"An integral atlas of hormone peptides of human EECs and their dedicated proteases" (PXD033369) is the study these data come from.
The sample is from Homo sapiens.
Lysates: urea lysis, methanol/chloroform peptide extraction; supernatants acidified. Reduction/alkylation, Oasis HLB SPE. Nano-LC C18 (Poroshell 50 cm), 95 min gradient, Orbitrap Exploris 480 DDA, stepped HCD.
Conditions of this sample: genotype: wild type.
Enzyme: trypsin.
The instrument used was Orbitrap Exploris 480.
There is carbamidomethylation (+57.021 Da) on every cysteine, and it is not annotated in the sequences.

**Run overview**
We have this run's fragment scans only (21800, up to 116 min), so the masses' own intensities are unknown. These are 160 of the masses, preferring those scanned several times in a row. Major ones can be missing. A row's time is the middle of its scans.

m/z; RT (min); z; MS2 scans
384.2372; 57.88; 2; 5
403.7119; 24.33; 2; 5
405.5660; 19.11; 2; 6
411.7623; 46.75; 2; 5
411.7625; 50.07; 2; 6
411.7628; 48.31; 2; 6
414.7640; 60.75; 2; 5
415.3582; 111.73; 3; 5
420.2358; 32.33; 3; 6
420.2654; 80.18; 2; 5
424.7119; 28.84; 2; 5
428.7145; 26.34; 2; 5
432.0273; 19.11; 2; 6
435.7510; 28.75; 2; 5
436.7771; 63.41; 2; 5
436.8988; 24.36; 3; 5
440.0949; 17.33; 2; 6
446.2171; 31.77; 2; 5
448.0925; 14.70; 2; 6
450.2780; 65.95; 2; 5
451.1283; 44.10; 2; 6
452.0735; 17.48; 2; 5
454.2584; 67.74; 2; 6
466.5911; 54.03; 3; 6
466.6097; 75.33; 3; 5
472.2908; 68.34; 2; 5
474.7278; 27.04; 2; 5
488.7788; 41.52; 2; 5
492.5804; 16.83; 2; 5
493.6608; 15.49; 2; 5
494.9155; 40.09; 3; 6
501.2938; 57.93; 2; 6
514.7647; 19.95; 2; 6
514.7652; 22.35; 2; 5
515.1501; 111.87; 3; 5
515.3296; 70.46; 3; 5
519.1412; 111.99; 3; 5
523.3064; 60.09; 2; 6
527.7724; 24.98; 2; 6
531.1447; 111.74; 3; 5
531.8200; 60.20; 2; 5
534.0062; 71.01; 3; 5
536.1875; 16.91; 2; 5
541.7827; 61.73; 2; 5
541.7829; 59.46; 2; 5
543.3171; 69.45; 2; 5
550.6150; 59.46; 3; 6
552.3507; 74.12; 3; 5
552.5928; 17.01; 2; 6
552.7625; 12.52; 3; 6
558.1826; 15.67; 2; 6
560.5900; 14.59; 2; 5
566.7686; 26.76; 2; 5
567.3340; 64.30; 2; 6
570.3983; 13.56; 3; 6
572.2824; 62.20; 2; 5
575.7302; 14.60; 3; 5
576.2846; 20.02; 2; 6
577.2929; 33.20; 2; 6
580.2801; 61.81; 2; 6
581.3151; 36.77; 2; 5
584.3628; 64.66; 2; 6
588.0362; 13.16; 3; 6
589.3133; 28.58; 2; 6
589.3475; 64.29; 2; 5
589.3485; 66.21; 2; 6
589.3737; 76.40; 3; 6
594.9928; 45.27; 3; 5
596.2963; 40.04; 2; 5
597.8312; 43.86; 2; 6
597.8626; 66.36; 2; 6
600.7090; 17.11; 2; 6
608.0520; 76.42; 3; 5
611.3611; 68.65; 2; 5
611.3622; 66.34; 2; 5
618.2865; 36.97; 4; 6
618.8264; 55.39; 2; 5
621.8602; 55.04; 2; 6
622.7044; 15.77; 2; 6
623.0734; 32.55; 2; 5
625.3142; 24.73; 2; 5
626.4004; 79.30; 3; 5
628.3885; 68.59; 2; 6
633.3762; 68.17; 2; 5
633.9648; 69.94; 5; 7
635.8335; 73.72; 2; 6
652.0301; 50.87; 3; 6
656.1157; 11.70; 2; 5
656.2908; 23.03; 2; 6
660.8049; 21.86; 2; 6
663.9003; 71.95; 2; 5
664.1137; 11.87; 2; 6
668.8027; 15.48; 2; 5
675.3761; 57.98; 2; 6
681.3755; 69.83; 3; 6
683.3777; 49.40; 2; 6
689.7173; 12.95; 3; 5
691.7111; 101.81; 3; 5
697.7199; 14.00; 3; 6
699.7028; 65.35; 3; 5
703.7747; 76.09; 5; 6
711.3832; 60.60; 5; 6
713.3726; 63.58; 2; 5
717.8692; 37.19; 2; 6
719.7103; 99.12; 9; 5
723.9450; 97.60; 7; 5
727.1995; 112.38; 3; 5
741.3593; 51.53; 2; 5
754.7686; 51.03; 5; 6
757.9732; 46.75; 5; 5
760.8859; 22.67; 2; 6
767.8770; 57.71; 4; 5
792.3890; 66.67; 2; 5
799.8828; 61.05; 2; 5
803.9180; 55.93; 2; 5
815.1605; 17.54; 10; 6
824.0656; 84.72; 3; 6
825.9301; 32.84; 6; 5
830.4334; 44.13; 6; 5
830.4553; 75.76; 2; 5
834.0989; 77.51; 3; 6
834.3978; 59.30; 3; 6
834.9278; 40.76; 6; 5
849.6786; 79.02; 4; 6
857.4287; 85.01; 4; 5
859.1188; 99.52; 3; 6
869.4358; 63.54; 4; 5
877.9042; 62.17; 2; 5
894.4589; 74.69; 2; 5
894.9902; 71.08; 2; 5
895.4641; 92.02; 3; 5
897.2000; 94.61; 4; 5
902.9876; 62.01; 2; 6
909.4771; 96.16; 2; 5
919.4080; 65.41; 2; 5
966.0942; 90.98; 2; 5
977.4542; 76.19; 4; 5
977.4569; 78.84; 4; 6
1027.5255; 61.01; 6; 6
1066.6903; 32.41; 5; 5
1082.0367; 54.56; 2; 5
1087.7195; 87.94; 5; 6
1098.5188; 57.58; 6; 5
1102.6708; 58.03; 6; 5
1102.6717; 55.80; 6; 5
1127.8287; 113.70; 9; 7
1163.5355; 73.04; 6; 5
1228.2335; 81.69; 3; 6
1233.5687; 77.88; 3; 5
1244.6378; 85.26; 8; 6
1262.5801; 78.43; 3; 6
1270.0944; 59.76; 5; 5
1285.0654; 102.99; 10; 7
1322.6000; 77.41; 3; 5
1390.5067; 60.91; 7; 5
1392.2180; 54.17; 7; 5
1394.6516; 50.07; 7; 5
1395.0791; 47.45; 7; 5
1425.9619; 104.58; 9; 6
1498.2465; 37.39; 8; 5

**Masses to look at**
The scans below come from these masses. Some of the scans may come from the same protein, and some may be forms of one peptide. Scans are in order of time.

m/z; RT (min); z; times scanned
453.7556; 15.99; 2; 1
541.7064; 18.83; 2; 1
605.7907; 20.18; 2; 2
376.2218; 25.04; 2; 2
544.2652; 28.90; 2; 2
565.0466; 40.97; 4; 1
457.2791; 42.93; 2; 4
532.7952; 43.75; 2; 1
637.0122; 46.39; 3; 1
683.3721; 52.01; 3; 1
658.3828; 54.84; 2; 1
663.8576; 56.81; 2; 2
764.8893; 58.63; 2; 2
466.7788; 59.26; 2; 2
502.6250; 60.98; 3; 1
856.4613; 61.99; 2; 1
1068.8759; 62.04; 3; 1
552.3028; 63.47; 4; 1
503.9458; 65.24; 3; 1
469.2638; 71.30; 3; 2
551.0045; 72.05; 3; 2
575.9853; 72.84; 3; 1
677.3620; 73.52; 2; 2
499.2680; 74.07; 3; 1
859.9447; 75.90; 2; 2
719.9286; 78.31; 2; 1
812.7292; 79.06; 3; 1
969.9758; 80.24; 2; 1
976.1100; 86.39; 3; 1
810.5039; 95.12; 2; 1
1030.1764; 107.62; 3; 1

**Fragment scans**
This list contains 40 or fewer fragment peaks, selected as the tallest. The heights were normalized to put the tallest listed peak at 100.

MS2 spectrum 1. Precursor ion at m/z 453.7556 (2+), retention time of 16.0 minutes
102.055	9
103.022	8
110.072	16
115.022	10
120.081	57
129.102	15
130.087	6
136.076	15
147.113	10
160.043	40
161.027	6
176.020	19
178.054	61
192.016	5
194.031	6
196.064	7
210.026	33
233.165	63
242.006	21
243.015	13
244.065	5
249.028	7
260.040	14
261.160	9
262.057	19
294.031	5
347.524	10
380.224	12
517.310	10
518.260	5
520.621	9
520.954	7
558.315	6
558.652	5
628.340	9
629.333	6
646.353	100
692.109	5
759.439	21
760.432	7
Ions assigned:
147.113	y1
517.310	y4
646.353	y5
759.439	y6
380.224	y6^2
261.160	b2
129.102	y1-18
130.087	y1-17
628.340	y5-18
629.333	y5-17
233.165	a2
102.055	E immonium
120.081	F immonium
Candidate: FIEDRVK
Match confidence: 80%

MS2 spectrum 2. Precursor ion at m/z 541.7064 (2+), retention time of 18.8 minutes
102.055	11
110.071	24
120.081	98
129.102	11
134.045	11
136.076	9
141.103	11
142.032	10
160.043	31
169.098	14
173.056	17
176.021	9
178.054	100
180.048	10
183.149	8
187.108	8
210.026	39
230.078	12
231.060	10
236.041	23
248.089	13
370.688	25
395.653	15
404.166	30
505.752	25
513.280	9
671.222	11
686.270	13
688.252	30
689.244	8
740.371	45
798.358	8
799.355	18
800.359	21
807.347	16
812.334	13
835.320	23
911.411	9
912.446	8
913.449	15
Ions assigned:
134.045	y1
248.089	y2
688.252	b5
835.320	b6
230.078	y2-18
231.060	y2-17
671.222	b5-17
102.055	E immonium
110.071	H immonium
120.081	F immonium
Candidate: FEHCNFND
Match confidence: 55%

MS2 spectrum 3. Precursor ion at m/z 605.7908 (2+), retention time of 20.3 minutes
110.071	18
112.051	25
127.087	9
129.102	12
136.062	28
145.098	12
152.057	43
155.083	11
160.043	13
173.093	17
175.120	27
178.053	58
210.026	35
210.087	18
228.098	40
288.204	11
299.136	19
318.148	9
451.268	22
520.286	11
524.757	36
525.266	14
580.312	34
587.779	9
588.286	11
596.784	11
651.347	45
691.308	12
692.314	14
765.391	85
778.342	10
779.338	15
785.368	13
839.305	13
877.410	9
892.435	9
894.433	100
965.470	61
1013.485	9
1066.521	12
Ions assigned:
175.120	y1
288.204	y2
451.268	y3
580.312	y4
651.347	y5
765.391	y6
894.433	y7
965.470	y8
1066.521	y9
877.410	y7-17
524.757	y9-18^2
228.098	b3-18
299.136	b4-18
596.784	prec-18^2
145.098	internal TA-28
155.083	internal TA-18
173.093	internal TA
Candidate: GSTAENAEYLR
Match confidence: 99%

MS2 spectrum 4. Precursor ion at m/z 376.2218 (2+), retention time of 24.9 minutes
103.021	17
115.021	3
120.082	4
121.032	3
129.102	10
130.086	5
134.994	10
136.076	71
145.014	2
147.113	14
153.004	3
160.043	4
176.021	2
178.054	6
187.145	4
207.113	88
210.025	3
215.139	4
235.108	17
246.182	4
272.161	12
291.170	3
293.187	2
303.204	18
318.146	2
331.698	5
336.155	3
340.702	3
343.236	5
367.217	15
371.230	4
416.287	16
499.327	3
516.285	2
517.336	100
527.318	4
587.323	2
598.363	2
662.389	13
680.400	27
Ions assigned:
147.113	y1
246.182	y2
303.204	y3
416.287	y4
517.336	y5
680.400	y6
340.702	y6^2
235.108	b2
336.155	b3
129.102	y1-18
130.086	y1-17
499.327	y5-18
662.389	y6-18
331.698	y6-18^2
318.146	b3-18
587.323	b6-18
207.113	a2
367.217	prec-18^2
187.145	internal TL-28
215.139	internal TL
272.161	internal TLG
371.230	internal TLGV
136.076	Y immonium
Candidate: AYTLGVK
Match confidence: 99%

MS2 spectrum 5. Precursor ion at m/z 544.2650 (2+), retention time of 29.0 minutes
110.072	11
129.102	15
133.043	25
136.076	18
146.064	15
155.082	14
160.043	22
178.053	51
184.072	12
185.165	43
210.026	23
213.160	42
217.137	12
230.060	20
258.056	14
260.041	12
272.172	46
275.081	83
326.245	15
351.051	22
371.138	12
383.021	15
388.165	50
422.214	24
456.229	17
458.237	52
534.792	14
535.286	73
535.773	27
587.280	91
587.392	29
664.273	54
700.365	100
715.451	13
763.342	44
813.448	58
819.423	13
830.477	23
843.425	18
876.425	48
Ions assigned:
272.172	y2
458.237	y4
587.280	y5
700.365	y6
813.448	y7
275.081	b2
388.165	b3
258.056	b2-17
371.138	b3-17
133.043	a1
Candidate: CNLLEGEPR
Match confidence: 99%

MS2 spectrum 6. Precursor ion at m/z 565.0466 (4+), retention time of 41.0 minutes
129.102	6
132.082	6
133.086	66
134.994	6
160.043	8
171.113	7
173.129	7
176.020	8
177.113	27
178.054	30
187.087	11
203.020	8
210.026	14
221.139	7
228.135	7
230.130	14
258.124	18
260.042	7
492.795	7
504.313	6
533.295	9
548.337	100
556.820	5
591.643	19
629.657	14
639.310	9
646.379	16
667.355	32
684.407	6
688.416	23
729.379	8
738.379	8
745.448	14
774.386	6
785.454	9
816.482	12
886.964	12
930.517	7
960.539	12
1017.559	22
Ions assigned:
639.310	y5
738.379	y6
774.386	y13^2
886.964	y15^2
591.643	y15^3
629.657	y16^3
667.355	y17^3
729.379	y18^3
258.124	b2
230.130	a2
Candidate: AWINPKEGCKVHVVFSTER
Match confidence: 90%

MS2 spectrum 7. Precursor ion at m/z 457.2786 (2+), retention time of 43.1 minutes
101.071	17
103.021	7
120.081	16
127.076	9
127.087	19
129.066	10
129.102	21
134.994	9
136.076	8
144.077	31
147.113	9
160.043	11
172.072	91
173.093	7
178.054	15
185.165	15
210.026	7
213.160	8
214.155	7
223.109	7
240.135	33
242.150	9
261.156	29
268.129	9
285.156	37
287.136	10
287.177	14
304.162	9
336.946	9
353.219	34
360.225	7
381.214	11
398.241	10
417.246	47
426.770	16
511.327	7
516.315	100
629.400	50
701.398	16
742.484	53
Ions assigned:
304.162	y2
511.327	b6
287.136	y2-17
Candidate: LAAVVGVER
Match confidence: 65%

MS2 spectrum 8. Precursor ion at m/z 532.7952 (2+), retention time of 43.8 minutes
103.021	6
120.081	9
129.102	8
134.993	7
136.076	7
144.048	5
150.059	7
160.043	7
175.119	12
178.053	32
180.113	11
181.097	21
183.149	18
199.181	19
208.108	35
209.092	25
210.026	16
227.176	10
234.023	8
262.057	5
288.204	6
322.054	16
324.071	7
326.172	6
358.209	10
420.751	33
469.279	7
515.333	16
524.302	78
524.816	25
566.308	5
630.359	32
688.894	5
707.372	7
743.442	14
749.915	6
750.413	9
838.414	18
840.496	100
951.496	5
Ions assigned:
838.414	y7
951.496	y8
227.176	b2
358.209	b3
707.372	b6
129.102	y1-18
199.181	a2
120.081	F immonium
Candidate: ILMTTFPNK
Match confidence: 70%
Competing matches: IIMGLDKM(+15.99)K [10%]

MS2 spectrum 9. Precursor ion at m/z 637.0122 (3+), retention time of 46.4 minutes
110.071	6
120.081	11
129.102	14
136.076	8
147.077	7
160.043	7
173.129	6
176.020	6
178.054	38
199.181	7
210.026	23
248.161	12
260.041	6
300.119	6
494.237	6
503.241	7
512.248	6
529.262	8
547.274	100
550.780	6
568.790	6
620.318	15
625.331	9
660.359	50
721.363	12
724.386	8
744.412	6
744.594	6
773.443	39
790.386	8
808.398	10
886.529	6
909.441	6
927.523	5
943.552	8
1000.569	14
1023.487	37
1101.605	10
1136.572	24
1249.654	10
Ions assigned:
248.161	y2
547.274	y5
660.359	y6
773.443	y7
886.529	y8
943.552	y9
1000.569	y10
620.318	b5
721.363	b6
808.398	b7
909.441	b8
1023.487	b10
512.248	b10^2
1136.572	b11
568.790	b11^2
1249.654	b12
625.331	b12^2
129.102	y1-18
529.262	y5-18
790.386	b7-18
503.241	b10-18^2
300.119	internal PSD
120.081	F immonium
Candidate: TRTFNTSTGGLLLPSDTK
Match confidence: 99%

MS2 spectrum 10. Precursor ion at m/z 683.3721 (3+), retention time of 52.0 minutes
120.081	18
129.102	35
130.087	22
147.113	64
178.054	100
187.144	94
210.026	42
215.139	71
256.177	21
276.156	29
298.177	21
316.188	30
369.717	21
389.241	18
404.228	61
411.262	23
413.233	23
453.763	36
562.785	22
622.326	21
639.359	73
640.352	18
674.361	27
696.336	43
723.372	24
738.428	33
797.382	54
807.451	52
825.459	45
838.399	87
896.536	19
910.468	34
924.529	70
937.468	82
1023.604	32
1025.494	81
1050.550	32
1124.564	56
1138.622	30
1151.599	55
Ions assigned:
147.113	y1
276.156	y2
389.241	y3
674.361	y11^2
215.139	b2
129.102	y1-18
130.087	y1-17
187.144	a2
Candidate: TIVSTAQISESRQTR(+0.98)IEK
Match confidence: 45%
Competing matches: TIVSTAQISESRQ(+0.98)TRIEK [25%]

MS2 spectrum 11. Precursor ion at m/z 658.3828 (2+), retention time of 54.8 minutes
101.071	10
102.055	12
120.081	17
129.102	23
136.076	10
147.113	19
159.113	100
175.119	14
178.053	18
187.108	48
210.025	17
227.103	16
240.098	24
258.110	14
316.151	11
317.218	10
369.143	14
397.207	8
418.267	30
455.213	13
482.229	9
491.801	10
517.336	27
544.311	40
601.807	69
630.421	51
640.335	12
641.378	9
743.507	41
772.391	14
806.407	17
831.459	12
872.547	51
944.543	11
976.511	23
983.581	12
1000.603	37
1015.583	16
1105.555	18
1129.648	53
Ions assigned:
147.113	y1
317.218	y3
418.267	y4
517.336	y5
630.421	y6
743.507	y7
872.547	y8
1000.603	y9
1129.648	y10
187.108	b2
316.151	b3
129.102	y1-18
983.581	y9-17
491.801	y9-18^2
159.113	a2
240.098	internal EQ-18
258.110	internal EQ
101.071	Q immonium
102.055	E immonium
Candidate: SVEQEILVTGIK
Match confidence: 99%

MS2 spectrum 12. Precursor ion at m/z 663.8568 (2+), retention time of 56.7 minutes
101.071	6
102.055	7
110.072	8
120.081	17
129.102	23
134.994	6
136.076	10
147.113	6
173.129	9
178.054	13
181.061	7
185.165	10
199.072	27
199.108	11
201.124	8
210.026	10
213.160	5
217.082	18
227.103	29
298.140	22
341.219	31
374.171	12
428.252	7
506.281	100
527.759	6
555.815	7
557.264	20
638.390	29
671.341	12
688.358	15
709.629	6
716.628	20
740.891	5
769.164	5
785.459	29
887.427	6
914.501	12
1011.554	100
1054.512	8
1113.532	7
Ions assigned:
147.113	y1
341.219	y3
428.252	y4
638.390	y6
785.459	y7
914.501	y8
1011.554	y9
506.281	y9^2
555.815	y10^2
217.082	b2
129.102	y1-18
199.072	b2-18
298.140	b3-18
102.055	a1
173.129	internal LS-28
199.108	internal PE-28
201.124	internal LS
227.103	internal PE
374.171	internal PEF
671.341	internal PEFPLS
120.081	F immonium
Candidate: ESVPEFPLSPPK
Match confidence: 99%

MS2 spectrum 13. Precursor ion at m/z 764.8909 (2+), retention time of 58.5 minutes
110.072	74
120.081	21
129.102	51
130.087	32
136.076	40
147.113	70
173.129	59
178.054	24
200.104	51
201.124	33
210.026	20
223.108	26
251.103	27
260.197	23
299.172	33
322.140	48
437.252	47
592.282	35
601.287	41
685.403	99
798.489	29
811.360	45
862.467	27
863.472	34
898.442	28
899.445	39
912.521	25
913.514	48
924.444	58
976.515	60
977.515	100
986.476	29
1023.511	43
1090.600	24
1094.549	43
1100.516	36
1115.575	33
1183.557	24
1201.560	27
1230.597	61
Ions assigned:
147.113	y1
811.360	y7
924.444	y8
1023.511	y9
1094.549	y10
251.103	b2
322.140	b3
129.102	y1-18
130.087	y1-17
223.108	a2
136.076	Y immonium
Candidate: SYALAVLSNYDANK
Match confidence: 99%

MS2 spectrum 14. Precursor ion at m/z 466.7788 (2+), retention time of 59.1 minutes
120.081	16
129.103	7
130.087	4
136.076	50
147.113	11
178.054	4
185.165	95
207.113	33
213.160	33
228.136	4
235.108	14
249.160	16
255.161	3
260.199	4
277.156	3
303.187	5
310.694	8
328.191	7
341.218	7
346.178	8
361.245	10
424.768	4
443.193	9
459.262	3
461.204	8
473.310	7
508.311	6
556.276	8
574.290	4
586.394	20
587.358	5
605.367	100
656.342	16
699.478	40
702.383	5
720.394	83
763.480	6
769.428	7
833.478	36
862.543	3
Ions assigned:
147.113	y1
260.199	y2
361.245	y3
508.311	y4
605.367	y5
303.187	y5^2
720.394	y6
833.478	y7
213.160	b2
328.191	b3
129.103	y1-18
130.087	y1-17
587.358	y5-18
702.383	y6-18
185.165	a2
346.178	internal PFT
459.262	internal PFTI
461.204	internal DPFT
120.081	F immonium
Candidate: VLDPFTIK
Match confidence: 50%
Competing matches: VIDPFTIK [50%]

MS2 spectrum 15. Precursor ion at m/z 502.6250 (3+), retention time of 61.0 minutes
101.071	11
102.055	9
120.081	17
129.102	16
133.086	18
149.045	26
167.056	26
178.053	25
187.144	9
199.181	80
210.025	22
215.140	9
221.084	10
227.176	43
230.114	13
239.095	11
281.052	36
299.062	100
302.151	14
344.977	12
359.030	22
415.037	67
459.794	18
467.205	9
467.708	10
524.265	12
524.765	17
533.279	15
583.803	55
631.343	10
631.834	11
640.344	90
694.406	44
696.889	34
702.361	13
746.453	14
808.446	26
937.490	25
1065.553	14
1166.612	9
Ions assigned:
694.406	y5
808.446	y6
937.490	y7
1065.553	y8
533.279	y8^2
583.803	y9^2
640.344	y10^2
696.889	y11^2
227.176	b2
129.102	y1-18
524.765	y8-17^2
631.343	y10-18^2
631.834	y10-17^2
199.181	a2
187.144	internal LT-28
215.140	internal LT
230.114	internal TQ
101.071	Q immonium
102.055	E immonium
120.081	F immonium
Candidate: ILLTQENPFFRK
Match confidence: 99%

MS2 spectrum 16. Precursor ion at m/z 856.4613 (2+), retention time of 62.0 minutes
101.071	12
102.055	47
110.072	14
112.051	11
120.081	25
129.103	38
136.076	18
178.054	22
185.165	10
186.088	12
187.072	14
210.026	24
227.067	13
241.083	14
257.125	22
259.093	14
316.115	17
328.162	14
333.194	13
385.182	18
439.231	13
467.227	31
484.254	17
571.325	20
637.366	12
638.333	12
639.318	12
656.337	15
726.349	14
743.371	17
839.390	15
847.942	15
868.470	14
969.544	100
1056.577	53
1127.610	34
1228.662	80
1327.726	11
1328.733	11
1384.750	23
Ions assigned:
333.194	y2
969.544	y8
1056.577	y9
1127.610	y10
1228.662	y11
1327.726	y12
1384.750	y13
257.125	b3
328.162	b4
385.182	b5
484.254	b6
656.337	b8
743.371	b9
129.103	y1-18
467.227	b6-17
638.333	b8-18
639.318	b8-17
726.349	b9-17
847.942	prec-17^2
186.088	internal AN
1328.733	y12 M+1
Candidate: AANAGVTASPPTDLIWK
Match confidence: 99%

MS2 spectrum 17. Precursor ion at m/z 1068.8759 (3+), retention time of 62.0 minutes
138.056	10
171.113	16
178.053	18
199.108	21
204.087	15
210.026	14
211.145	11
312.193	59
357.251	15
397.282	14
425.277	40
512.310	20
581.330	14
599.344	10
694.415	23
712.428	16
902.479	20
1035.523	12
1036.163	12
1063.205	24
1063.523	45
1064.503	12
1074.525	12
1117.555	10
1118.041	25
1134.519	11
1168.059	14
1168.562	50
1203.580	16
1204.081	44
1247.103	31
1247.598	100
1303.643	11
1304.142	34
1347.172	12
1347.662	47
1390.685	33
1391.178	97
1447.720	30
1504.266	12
Ions assigned:
357.251	y3
902.479	y8
1117.555	y20^2
1168.059	y21^2
1203.580	y22^2
1247.103	y23^2
1303.643	y24^2
1347.172	y25^2
1390.685	y26^2
199.108	b2
312.193	b3
425.277	b4
512.310	b5
599.344	b6
712.428	b7
581.330	b6-18
694.415	b7-18
171.113	a2
397.282	a4
1063.205	prec-17^3
1204.081	y22^2 M+1
1304.142	y24^2 M+1
1391.178	y26^2 M+1
Candidate: TPLLSSLSATSNNSTVACIDRNGLQSCPIK
Match confidence: 90%

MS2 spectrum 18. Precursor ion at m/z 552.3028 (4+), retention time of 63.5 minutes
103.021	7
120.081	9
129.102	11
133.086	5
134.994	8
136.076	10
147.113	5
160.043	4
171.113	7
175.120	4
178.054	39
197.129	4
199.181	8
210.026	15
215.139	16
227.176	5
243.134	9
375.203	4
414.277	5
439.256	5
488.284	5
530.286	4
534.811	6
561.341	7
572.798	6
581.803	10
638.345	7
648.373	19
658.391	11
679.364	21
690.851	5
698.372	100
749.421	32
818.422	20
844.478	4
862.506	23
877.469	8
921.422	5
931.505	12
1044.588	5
Ions assigned:
175.120	y1
375.203	y3
488.284	y4
658.391	y6
818.422	y7
931.505	y8
1044.588	y9
679.364	y18^3
698.372	y19^3
171.113	b2
581.803	b11^2
638.345	b12^2
572.798	b11-18^2
199.181	internal LL-28
227.176	internal LL
136.076	Y immonium
Candidate: IGGAQNRSYSKLLCGLLAER
Match confidence: 90%
Probably mixed in: ELLTSFGPLK, charge 2, m/z 552.82; its peaks: y1 147.113, b2 243.134, y5 561.341, y6 648.373, y7 749.421, y8 862.506

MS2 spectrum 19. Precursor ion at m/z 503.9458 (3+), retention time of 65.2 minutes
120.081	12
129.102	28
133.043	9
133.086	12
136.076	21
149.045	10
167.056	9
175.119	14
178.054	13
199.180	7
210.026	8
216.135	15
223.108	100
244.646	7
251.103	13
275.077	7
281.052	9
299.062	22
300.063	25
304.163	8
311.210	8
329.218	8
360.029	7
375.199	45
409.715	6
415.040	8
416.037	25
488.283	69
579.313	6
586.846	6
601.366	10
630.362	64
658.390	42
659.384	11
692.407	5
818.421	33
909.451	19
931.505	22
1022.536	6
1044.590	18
Compared with scan 18, the neutral mass is about 696.37 Da lighter. Shared peaks include scan 18's y1, y3, y4, y6, y7, y8 and y9.
Ions assigned:
175.119	y1
304.163	y2
375.199	y3
488.283	y4
244.646	y4^2
601.366	y5
658.390	y6
818.421	y7
409.715	y7^2
931.505	y8
1044.590	y9
586.846	y10^2
630.362	y11^2
251.103	b2
579.313	b5
909.451	b8
1022.536	b9
223.108	a2
216.135	internal SK
311.210	internal SKL-18
329.218	internal SKL
133.043	C(cam) immonium
136.076	Y immonium
Candidate: SYSKLLCGLLAER
Match confidence: 99%

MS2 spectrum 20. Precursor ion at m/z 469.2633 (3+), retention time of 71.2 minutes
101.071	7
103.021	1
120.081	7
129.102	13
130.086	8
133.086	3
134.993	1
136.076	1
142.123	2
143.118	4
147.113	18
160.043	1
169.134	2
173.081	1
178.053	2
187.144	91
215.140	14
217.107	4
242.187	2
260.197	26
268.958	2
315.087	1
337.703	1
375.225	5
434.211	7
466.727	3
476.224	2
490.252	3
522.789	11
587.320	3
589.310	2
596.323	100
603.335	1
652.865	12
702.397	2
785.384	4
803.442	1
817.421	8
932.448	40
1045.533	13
Ions assigned:
147.113	y1
260.197	y2
375.225	y3
490.252	y4
603.335	y5
522.789	y9^2
596.323	y10^2
652.865	y11^2
215.140	b2
803.442	b7
129.102	y1-18
130.086	y1-17
242.187	y2-18
587.320	y10-18^2
187.144	a2
476.224	internal FGRD
120.081	F immonium
Candidate: TLFGRDLLDDLK
Match confidence: 99%

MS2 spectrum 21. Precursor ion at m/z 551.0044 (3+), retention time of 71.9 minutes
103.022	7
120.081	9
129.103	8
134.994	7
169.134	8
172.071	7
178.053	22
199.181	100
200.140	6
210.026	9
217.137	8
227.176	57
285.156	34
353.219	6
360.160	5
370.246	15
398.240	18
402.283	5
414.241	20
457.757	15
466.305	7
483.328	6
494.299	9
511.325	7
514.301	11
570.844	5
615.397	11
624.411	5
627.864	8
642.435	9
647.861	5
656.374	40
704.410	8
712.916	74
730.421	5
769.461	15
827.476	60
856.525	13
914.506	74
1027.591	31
Ions assigned:
402.283	y3
615.397	y5
730.421	y6
827.476	y7
414.241	y7^2
914.506	y8
457.757	y8^2
1027.591	y9
514.301	y9^2
570.844	y10^2
627.864	y11^2
656.374	y12^2
712.916	y13^2
769.461	y14^2
227.176	b2
511.325	b5
624.411	b6
129.103	y1-18
647.861	y12-17^2
704.410	y13-17^2
494.299	b5-17
199.181	a2
483.328	a5
172.071	internal GN
285.156	internal LGN
398.240	internal LLGN
Candidate: LLLGNLLSPDNVVRK
Match confidence: 99%

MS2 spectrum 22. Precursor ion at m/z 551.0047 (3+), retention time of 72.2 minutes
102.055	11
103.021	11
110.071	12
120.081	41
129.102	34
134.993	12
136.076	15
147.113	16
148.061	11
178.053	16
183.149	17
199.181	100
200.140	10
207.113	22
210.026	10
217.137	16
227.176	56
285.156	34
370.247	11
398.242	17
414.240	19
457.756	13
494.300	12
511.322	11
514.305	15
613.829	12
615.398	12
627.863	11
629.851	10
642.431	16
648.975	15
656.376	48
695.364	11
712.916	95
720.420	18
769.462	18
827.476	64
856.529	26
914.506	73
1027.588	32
Same precursor as scan 21 and at about the same time. Shared peaks include that scan's y8, y8^2, y9, y9^2, y11^2, y12^2, y13^2 and y14^2.
Ions assigned:
147.113	y1
615.398	y5
827.476	y7
414.240	y7^2
914.506	y8
457.756	y8^2
1027.588	y9
514.305	y9^2
627.863	y11^2
656.376	y12^2
712.916	y13^2
769.462	y14^2
227.176	b2
511.322	b5
129.102	y1-18
494.300	b5-17
199.181	a2
285.156	internal LGN
398.242	internal LLGN
Candidate: LLLGNLLSPDNVVRK
Match confidence: 99%

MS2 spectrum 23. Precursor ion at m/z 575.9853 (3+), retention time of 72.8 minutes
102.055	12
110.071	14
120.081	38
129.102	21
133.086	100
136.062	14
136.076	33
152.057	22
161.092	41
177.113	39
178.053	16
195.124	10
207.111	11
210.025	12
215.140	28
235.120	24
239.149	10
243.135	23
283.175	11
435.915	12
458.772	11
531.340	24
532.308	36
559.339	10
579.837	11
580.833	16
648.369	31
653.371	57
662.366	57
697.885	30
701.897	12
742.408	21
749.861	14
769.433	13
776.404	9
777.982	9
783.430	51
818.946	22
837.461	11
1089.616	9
Ions assigned:
161.092	y2
837.461	y7
742.408	y13^2
243.135	b2
579.837	b10^2
653.371	b11^2
701.897	b12^2
783.430	b13^2
818.946	b14^2
215.140	a2
102.055	E immonium
110.071	H immonium
120.081	F immonium
136.076	Y immonium
Candidate: LEPHEGLLLRFPYAA
Match confidence: 99%

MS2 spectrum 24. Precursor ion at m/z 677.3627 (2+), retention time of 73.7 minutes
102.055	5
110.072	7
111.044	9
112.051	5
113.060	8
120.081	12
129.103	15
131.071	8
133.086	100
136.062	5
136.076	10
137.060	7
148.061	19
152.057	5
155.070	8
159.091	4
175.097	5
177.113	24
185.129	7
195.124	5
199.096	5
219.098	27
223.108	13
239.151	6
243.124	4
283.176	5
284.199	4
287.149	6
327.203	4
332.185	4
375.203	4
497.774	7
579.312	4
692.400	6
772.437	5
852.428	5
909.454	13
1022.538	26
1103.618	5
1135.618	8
Relative to scan 19, this peptide measures about 156.10 Da lighter. The peaks in common include that scan's b5, b8 and b9. Shifted by that mass: scan 19's y2 to 148.061 (y1 here), y3 to 219.098 (y2 here), y4 to 332.185 (y3 here).
Ions assigned:
148.061	y1
219.098	y2
332.185	y3
1103.618	y10
579.312	b5
692.400	b6
852.428	b7
909.454	b8
1022.538	b9
1135.618	b10
223.108	a2
284.199	internal GLL
102.055	E immonium
136.076	Y immonium
Candidate: SYSKLLCGLLAE
Match confidence: 99%

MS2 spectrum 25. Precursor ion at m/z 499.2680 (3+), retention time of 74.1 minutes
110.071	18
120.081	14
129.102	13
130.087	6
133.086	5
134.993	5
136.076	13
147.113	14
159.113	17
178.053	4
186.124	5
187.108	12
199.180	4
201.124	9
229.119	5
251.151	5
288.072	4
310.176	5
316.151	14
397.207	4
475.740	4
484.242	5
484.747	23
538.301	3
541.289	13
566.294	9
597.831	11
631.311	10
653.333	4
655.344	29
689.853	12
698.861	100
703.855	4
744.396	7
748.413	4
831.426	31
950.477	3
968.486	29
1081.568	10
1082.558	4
Ions assigned:
147.113	y1
310.176	y2
397.207	y3
484.242	y4
631.311	y5
744.396	y6
831.426	y7
968.486	y8
484.747	y8^2
1081.568	y9
541.289	y9^2
597.831	y10^2
655.344	y11^2
698.861	y12^2
187.108	b2
129.102	y1-18
130.087	y1-17
950.477	y8-18
475.740	y8-18^2
689.853	y12-18^2
159.113	a2
201.124	internal SI
229.119	internal DI
251.151	internal LH
316.151	internal SDI
110.071	H immonium
120.081	F immonium
136.076	Y immonium
Candidate: VSDILHSIFSSYK
Match confidence: 99%

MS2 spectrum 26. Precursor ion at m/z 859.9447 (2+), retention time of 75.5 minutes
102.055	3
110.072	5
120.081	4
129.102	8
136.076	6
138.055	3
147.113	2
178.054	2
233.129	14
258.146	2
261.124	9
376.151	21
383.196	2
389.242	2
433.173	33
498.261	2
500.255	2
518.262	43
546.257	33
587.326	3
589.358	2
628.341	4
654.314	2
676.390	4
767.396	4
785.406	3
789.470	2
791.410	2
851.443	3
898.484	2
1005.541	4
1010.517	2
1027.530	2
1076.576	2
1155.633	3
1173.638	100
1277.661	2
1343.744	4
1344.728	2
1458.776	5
Ions assigned:
147.113	y1
389.242	y3
589.358	y5
676.390	y6
789.470	y7
1005.541	y9
1076.576	y10
1173.638	y11
587.326	y11^2
1343.744	y13
1458.776	y14
261.124	b2
376.151	b3
433.173	b4
546.257	b5
129.102	y1-18
258.146	y2-18
1155.633	y11-18
233.129	a2
518.262	a5
851.443	prec-17^2
383.196	internal DGIP
102.055	E immonium
136.076	Y immonium
Candidate: PYDGIPASEISSILEK
Match confidence: 99%

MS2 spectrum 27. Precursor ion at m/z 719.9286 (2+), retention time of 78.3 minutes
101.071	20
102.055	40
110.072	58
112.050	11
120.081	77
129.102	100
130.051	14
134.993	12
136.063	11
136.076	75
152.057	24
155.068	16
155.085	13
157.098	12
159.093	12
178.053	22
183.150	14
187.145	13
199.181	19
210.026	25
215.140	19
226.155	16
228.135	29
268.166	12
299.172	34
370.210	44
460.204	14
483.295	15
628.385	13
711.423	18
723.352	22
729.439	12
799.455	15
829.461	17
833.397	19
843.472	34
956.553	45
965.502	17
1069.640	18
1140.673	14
Ions assigned:
628.385	y5
843.472	y7
956.553	y8
1069.640	y9
1140.673	y10
157.098	b1
228.135	b2
299.172	b3
370.210	b4
483.295	b5
129.102	a1
Candidate: (+43.01)-IAAAILNTPDLRK
Match confidence: 90%

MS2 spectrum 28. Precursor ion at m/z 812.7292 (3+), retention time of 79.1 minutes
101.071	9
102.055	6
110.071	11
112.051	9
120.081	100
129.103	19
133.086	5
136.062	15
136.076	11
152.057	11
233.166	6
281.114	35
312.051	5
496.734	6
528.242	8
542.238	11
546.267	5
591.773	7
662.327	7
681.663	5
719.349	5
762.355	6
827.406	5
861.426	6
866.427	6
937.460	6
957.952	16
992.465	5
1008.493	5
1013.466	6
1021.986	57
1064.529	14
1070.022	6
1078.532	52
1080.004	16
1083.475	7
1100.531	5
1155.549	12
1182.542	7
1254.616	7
Ions assigned:
281.114	y2
1155.549	y9
1254.616	y10
662.327	b6
719.349	b7
866.427	b8
1083.475	b10
542.238	b10^2
1182.542	b11
591.773	b11^2
957.952	b17^2
1021.986	b18^2
1078.532	b19^2
1013.466	b18-17^2
1070.022	b19-17^2
101.071	Q immonium
102.055	E immonium
110.071	H immonium
120.081	F immonium
Candidate: PGHLQEGFGCVVTNRFDQLFD
Match confidence: 90%

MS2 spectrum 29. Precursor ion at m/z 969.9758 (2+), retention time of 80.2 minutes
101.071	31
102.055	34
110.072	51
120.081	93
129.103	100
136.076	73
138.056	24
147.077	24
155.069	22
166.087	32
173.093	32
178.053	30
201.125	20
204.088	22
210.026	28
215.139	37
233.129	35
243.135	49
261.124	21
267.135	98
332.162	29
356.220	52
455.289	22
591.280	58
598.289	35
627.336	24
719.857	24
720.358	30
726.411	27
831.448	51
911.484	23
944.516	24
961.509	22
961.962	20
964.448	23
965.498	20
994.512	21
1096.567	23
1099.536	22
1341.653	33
Ions assigned:
166.087	y1
267.135	y2
598.289	y5
243.135	b2
356.220	b3
455.289	b4
627.336	b6
726.411	b7
911.484	b9
1341.653	b13
102.055	a1
215.139	a2
173.093	internal AT
201.125	internal TV
233.129	internal PY-28
261.124	internal PY
332.162	internal PYA
101.071	Q immonium
120.081	F immonium
136.076	Y immonium
Candidate: EILVGDVGQTVDDPYATF
Match confidence: 99%

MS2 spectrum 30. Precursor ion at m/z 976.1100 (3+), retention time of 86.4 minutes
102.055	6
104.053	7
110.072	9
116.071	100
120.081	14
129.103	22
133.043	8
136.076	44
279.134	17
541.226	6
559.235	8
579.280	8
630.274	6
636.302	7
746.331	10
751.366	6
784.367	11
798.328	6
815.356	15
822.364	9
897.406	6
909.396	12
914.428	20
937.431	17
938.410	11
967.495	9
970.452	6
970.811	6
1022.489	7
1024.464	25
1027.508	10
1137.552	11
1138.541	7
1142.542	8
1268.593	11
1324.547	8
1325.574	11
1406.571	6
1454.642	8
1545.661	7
Ions assigned:
116.071	y1
279.134	y2
579.280	y5
751.366	y7
937.431	y9
1024.464	y10
1137.552	y11
1268.593	y12
559.235	b6
630.274	b7
815.356	b9
914.428	b10
1027.508	b11
1142.542	b12
1545.661	b16
541.226	b6-18
798.328	b9-17
897.406	b10-17
102.055	E immonium
104.053	M immonium
133.043	C(cam) immonium
136.076	Y immonium
Candidate: AEGSDVANAVLDGADCIMLSGETAKGDYP
Match confidence: 99%

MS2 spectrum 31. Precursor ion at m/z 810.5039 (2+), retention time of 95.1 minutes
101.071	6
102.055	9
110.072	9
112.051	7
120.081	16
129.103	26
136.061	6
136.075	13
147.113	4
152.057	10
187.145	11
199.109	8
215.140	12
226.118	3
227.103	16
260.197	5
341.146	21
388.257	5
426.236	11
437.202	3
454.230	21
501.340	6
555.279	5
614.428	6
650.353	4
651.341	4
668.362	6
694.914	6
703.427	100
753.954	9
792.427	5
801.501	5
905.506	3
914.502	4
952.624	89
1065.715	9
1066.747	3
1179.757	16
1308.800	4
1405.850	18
Ions assigned:
147.113	y1
260.197	y2
388.257	y3
501.340	y4
614.428	y5
952.624	y8
1065.715	y9
1179.757	y10
1308.800	y11
1405.850	y12
703.427	y12^2
753.954	y13^2
215.140	b2
555.279	b5
668.362	b6
129.103	y1-18
694.914	y12-17^2
650.353	b6-18
651.341	b6-17
187.145	a2
199.109	internal TP
226.118	internal PQ
227.103	internal PE
341.146	internal PEN
454.230	internal PENL
101.071	Q immonium
102.055	E immonium
Candidate: ITPENLPQILLQLK
Match confidence: 90%

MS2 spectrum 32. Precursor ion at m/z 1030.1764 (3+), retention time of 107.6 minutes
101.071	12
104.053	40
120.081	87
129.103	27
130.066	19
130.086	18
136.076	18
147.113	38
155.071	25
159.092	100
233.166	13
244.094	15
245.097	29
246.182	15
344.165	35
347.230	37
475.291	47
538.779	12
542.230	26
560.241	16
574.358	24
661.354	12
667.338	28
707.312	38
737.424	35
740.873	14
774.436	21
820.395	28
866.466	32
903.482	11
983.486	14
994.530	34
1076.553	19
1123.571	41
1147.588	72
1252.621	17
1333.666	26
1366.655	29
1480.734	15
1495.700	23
Ions assigned:
147.113	y1
246.182	y2
347.230	y3
475.291	y4
574.358	y5
737.424	y6
866.466	y7
994.530	y8
1123.571	y9
1252.621	y10
1366.655	y11
1495.700	y12
245.097	b2
344.165	b3
560.241	b5
707.312	b6
820.395	b7
1076.553	b9
538.779	b9^2
1147.588	b10
1333.666	b11
667.338	b11^2
1480.734	b12
740.873	b12^2
983.486	b16^2
129.103	y1-18
130.086	y1-17
542.230	b5-18
244.094	internal EN
101.071	Q immonium
104.053	M immonium
120.081	F immonium
136.076	Y immonium
159.092	W immonium
Candidate: (+42.01)-AMVSEFLKQAWFIENEEQEYVQTVK
Match confidence: 99%

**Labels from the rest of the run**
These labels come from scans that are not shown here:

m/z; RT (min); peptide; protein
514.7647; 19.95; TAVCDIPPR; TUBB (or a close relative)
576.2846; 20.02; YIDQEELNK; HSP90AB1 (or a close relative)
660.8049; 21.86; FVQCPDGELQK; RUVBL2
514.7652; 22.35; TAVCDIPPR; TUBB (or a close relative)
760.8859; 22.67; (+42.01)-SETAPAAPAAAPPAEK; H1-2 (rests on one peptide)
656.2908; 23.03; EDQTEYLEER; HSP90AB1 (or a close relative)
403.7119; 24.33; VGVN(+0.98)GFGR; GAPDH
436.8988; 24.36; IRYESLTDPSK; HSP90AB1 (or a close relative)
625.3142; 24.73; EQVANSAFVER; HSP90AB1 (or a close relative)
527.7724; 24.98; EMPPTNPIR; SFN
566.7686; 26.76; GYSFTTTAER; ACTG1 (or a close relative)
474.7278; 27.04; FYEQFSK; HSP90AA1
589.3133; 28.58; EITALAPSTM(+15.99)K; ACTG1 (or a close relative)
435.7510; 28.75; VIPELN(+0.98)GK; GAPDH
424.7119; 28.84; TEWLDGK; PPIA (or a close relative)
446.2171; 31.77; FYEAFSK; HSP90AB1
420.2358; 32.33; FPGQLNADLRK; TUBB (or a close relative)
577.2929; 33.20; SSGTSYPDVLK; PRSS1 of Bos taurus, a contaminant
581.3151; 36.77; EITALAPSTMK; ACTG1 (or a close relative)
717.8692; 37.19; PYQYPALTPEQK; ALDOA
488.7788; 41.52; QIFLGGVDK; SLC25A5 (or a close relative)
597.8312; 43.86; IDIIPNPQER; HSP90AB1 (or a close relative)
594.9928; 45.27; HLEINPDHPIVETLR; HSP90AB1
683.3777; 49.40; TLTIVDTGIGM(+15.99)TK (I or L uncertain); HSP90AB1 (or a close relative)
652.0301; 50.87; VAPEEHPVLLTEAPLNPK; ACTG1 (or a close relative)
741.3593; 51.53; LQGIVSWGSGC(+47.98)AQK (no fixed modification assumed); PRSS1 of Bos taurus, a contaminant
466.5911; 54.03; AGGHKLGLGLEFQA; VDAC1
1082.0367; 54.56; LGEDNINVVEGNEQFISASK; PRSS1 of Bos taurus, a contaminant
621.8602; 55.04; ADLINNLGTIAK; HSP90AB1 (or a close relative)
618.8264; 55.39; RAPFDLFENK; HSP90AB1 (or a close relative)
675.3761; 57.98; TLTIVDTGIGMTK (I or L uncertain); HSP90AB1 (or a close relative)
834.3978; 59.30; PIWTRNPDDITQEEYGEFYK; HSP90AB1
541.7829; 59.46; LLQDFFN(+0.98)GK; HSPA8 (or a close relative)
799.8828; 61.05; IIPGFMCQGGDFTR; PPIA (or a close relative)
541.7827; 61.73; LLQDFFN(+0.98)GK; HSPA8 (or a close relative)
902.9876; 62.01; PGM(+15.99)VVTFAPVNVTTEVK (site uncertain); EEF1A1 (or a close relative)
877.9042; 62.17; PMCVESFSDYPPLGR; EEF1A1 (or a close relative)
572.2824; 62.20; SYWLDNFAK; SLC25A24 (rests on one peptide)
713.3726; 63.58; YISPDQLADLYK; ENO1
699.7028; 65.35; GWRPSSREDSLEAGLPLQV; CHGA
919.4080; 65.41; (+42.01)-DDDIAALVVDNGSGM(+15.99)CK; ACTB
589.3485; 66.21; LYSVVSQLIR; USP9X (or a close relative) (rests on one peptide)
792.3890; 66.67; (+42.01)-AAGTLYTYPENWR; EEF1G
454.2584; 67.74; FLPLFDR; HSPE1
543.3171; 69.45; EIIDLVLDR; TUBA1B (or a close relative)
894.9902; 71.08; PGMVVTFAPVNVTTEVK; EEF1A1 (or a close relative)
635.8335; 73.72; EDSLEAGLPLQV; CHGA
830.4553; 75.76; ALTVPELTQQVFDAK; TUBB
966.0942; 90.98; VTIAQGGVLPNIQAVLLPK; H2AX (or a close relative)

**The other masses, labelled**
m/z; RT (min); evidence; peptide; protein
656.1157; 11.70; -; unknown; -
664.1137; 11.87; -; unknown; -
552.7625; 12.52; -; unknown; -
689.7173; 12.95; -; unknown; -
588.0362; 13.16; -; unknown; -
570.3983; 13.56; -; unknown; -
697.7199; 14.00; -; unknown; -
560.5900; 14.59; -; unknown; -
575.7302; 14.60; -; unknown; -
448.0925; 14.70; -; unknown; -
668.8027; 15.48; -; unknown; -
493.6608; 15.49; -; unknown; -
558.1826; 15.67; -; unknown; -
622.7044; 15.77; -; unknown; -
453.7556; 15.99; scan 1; FIEDRVK (uncertain); -
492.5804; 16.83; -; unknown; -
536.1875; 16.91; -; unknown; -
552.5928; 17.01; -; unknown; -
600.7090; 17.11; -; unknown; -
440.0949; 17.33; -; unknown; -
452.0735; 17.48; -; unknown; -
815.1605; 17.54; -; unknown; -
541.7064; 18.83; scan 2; FEHCNFND (uncertain); CD59, if the peptide is right
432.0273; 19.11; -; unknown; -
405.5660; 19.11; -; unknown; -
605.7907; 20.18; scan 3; GSTAENAEYLR; EGFR
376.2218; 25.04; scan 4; AYTLGVK; EEF1A1 (or a close relative)
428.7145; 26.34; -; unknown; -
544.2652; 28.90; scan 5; CNLLEGEPR; EGFR
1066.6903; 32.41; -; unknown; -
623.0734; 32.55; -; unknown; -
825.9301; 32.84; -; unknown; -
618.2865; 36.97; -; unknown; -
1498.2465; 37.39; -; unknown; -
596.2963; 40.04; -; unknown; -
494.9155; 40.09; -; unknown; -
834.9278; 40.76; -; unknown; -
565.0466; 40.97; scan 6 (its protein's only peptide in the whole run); AWINPKEGCKVHVVFSTER; RARRES1 (rests on one peptide)
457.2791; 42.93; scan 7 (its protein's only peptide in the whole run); LAAVVGVER (uncertain); UTP25, if the peptide is right (rests on one peptide)
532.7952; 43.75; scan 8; ILMTTFPNK (uncertain); NSFL1C, if the peptide is right
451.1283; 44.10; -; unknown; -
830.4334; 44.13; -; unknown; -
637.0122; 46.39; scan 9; TRTFNTSTGGLLLPSDTK; XRCC6
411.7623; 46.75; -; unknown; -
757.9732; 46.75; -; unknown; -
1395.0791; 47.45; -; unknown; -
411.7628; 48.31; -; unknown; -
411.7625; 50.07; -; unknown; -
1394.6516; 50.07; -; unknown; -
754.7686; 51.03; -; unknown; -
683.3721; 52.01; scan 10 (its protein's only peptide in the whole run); TIVSTAQISESRQTR(+0.98)IEK (only a guess); TTN, if the peptide is right (rests on one peptide)
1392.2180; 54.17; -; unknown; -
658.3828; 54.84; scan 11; SVEQEILVTGIK; ATP5F1B
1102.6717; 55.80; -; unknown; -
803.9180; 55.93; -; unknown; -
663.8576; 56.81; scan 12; ESVPEFPLSPPK; STMN1
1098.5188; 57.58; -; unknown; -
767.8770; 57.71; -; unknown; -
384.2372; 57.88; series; likely an ethoxylated polymer, one of a series 44.026 Da apart in neutral mass; -
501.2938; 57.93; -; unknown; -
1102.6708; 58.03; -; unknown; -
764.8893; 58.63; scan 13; SYALAVLSNYDANK; EGFR
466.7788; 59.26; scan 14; VLDPFTIK (I or L uncertain); TKT (or a close relative)
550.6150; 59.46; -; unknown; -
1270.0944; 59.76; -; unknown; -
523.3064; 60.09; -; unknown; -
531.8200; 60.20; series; likely an ethoxylated polymer, one of a series 44.026 Da apart in neutral mass; -
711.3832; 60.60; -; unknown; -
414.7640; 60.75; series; likely an ethoxylated polymer, one of a series 44.026 Da apart in neutral mass; -
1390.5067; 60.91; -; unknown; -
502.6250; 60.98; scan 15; ILLTQENPFFRK; NSUN2
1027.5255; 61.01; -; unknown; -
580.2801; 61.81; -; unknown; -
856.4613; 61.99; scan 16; AANAGVTASPPTDLIWK; LMNB1
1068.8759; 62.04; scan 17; TPLLSSLSATSNNSTVACIDRNGLQSCPIK; EGFR
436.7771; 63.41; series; likely an ethoxylated polymer, one of a series 44.026 Da apart in neutral mass; -
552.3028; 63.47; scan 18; IGGAQNRSYSKLLCGLLAER; MIF
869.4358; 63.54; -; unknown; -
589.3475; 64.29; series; likely an ethoxylated polymer, one of a series 44.026 Da apart in neutral mass; -
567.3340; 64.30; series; likely an ethoxylated polymer, one of a series 44.026 Da apart in neutral mass; -
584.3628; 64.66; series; likely an ethoxylated polymer, one of a series 44.026 Da apart in neutral mass; -
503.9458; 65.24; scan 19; SYSKLLCGLLAER; MIF
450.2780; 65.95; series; likely an ethoxylated polymer, one of a series 44.026 Da apart in neutral mass; -
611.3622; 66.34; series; likely an ethoxylated polymer, one of a series 44.026 Da apart in neutral mass; -
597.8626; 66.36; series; likely an ethoxylated polymer, one of a series 44.026 Da apart in neutral mass; -
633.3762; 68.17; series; likely an ethoxylated polymer, one of a series 44.026 Da apart in neutral mass; -
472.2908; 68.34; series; likely an ethoxylated polymer, one of a series 44.026 Da apart in neutral mass; -
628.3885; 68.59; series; likely an ethoxylated polymer, one of a series 44.026 Da apart in neutral mass; -
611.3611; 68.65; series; likely an ethoxylated polymer, one of a series 44.026 Da apart in neutral mass; -
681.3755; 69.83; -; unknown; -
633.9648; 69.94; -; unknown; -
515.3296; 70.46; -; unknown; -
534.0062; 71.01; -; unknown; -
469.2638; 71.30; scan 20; TLFGRDLLDDLK; ANXA5
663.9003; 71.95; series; likely an ethoxylated polymer, one of a series 44.026 Da apart in neutral mass; -
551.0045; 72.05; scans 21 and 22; LLLGNLLSPDNVVRK; IPO5
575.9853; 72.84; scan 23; LEPHEGLLLRFPYAA; SLC3A2
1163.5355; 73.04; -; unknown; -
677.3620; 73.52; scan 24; SYSKLLCGLLAE; MIF
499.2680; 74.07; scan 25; VSDILHSIFSSYK; IPO5
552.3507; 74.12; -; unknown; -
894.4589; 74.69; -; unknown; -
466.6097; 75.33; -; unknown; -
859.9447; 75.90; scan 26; PYDGIPASEISSILEK; EGFR
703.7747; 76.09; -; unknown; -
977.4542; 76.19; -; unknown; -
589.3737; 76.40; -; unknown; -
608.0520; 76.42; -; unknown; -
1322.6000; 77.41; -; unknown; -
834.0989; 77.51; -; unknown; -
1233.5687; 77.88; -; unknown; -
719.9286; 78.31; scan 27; (+43.01)-IAAAILNTPDLRK; GOT2
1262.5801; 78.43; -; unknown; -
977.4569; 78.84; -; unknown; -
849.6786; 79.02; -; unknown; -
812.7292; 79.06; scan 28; PGHLQEGFGCVVTNRFDQLFD; SERBP1
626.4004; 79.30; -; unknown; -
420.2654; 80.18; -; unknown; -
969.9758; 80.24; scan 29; EILVGDVGQTVDDPYATF; CFL1
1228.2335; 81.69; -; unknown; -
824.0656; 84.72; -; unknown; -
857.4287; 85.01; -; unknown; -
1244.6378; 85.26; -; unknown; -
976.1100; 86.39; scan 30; AEGSDVANAVLDGADCIMLSGETAKGDYP; PKM
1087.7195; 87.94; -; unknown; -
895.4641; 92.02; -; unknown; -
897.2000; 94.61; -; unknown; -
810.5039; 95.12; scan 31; ITPENLPQILLQLK; MATR3
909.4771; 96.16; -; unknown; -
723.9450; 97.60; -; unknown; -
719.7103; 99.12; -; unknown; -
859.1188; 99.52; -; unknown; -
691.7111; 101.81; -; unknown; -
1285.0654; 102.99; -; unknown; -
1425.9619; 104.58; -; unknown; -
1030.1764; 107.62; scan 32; (+42.01)-AMVSEFLKQAWFIENEEQEYVQTVK; ANXA1
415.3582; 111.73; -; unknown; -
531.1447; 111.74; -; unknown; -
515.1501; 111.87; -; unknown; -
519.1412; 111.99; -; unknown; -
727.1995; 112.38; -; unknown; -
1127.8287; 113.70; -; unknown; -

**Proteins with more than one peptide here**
- Scans 3, 5, 13, 17 and 26: 5 peptides of Epidermal growth factor receptor (EGFR, P00533). These scans cover residues 116-129, 539-547, 914-929, 1032-1061 and 1189-1199 of its 1210 residues.
- Scans 18, 19 and 24: 3 peptides of Macrophage migration inhibitory factor (MIF, P14174). These scans cover residues 68-87 of its 115 residues.
- Scans 21, 22 and 25: 2 peptides of Importin-5 (IPO5, O00410). These scans cover residues 13-27 and 842-854 of its 1097 residues.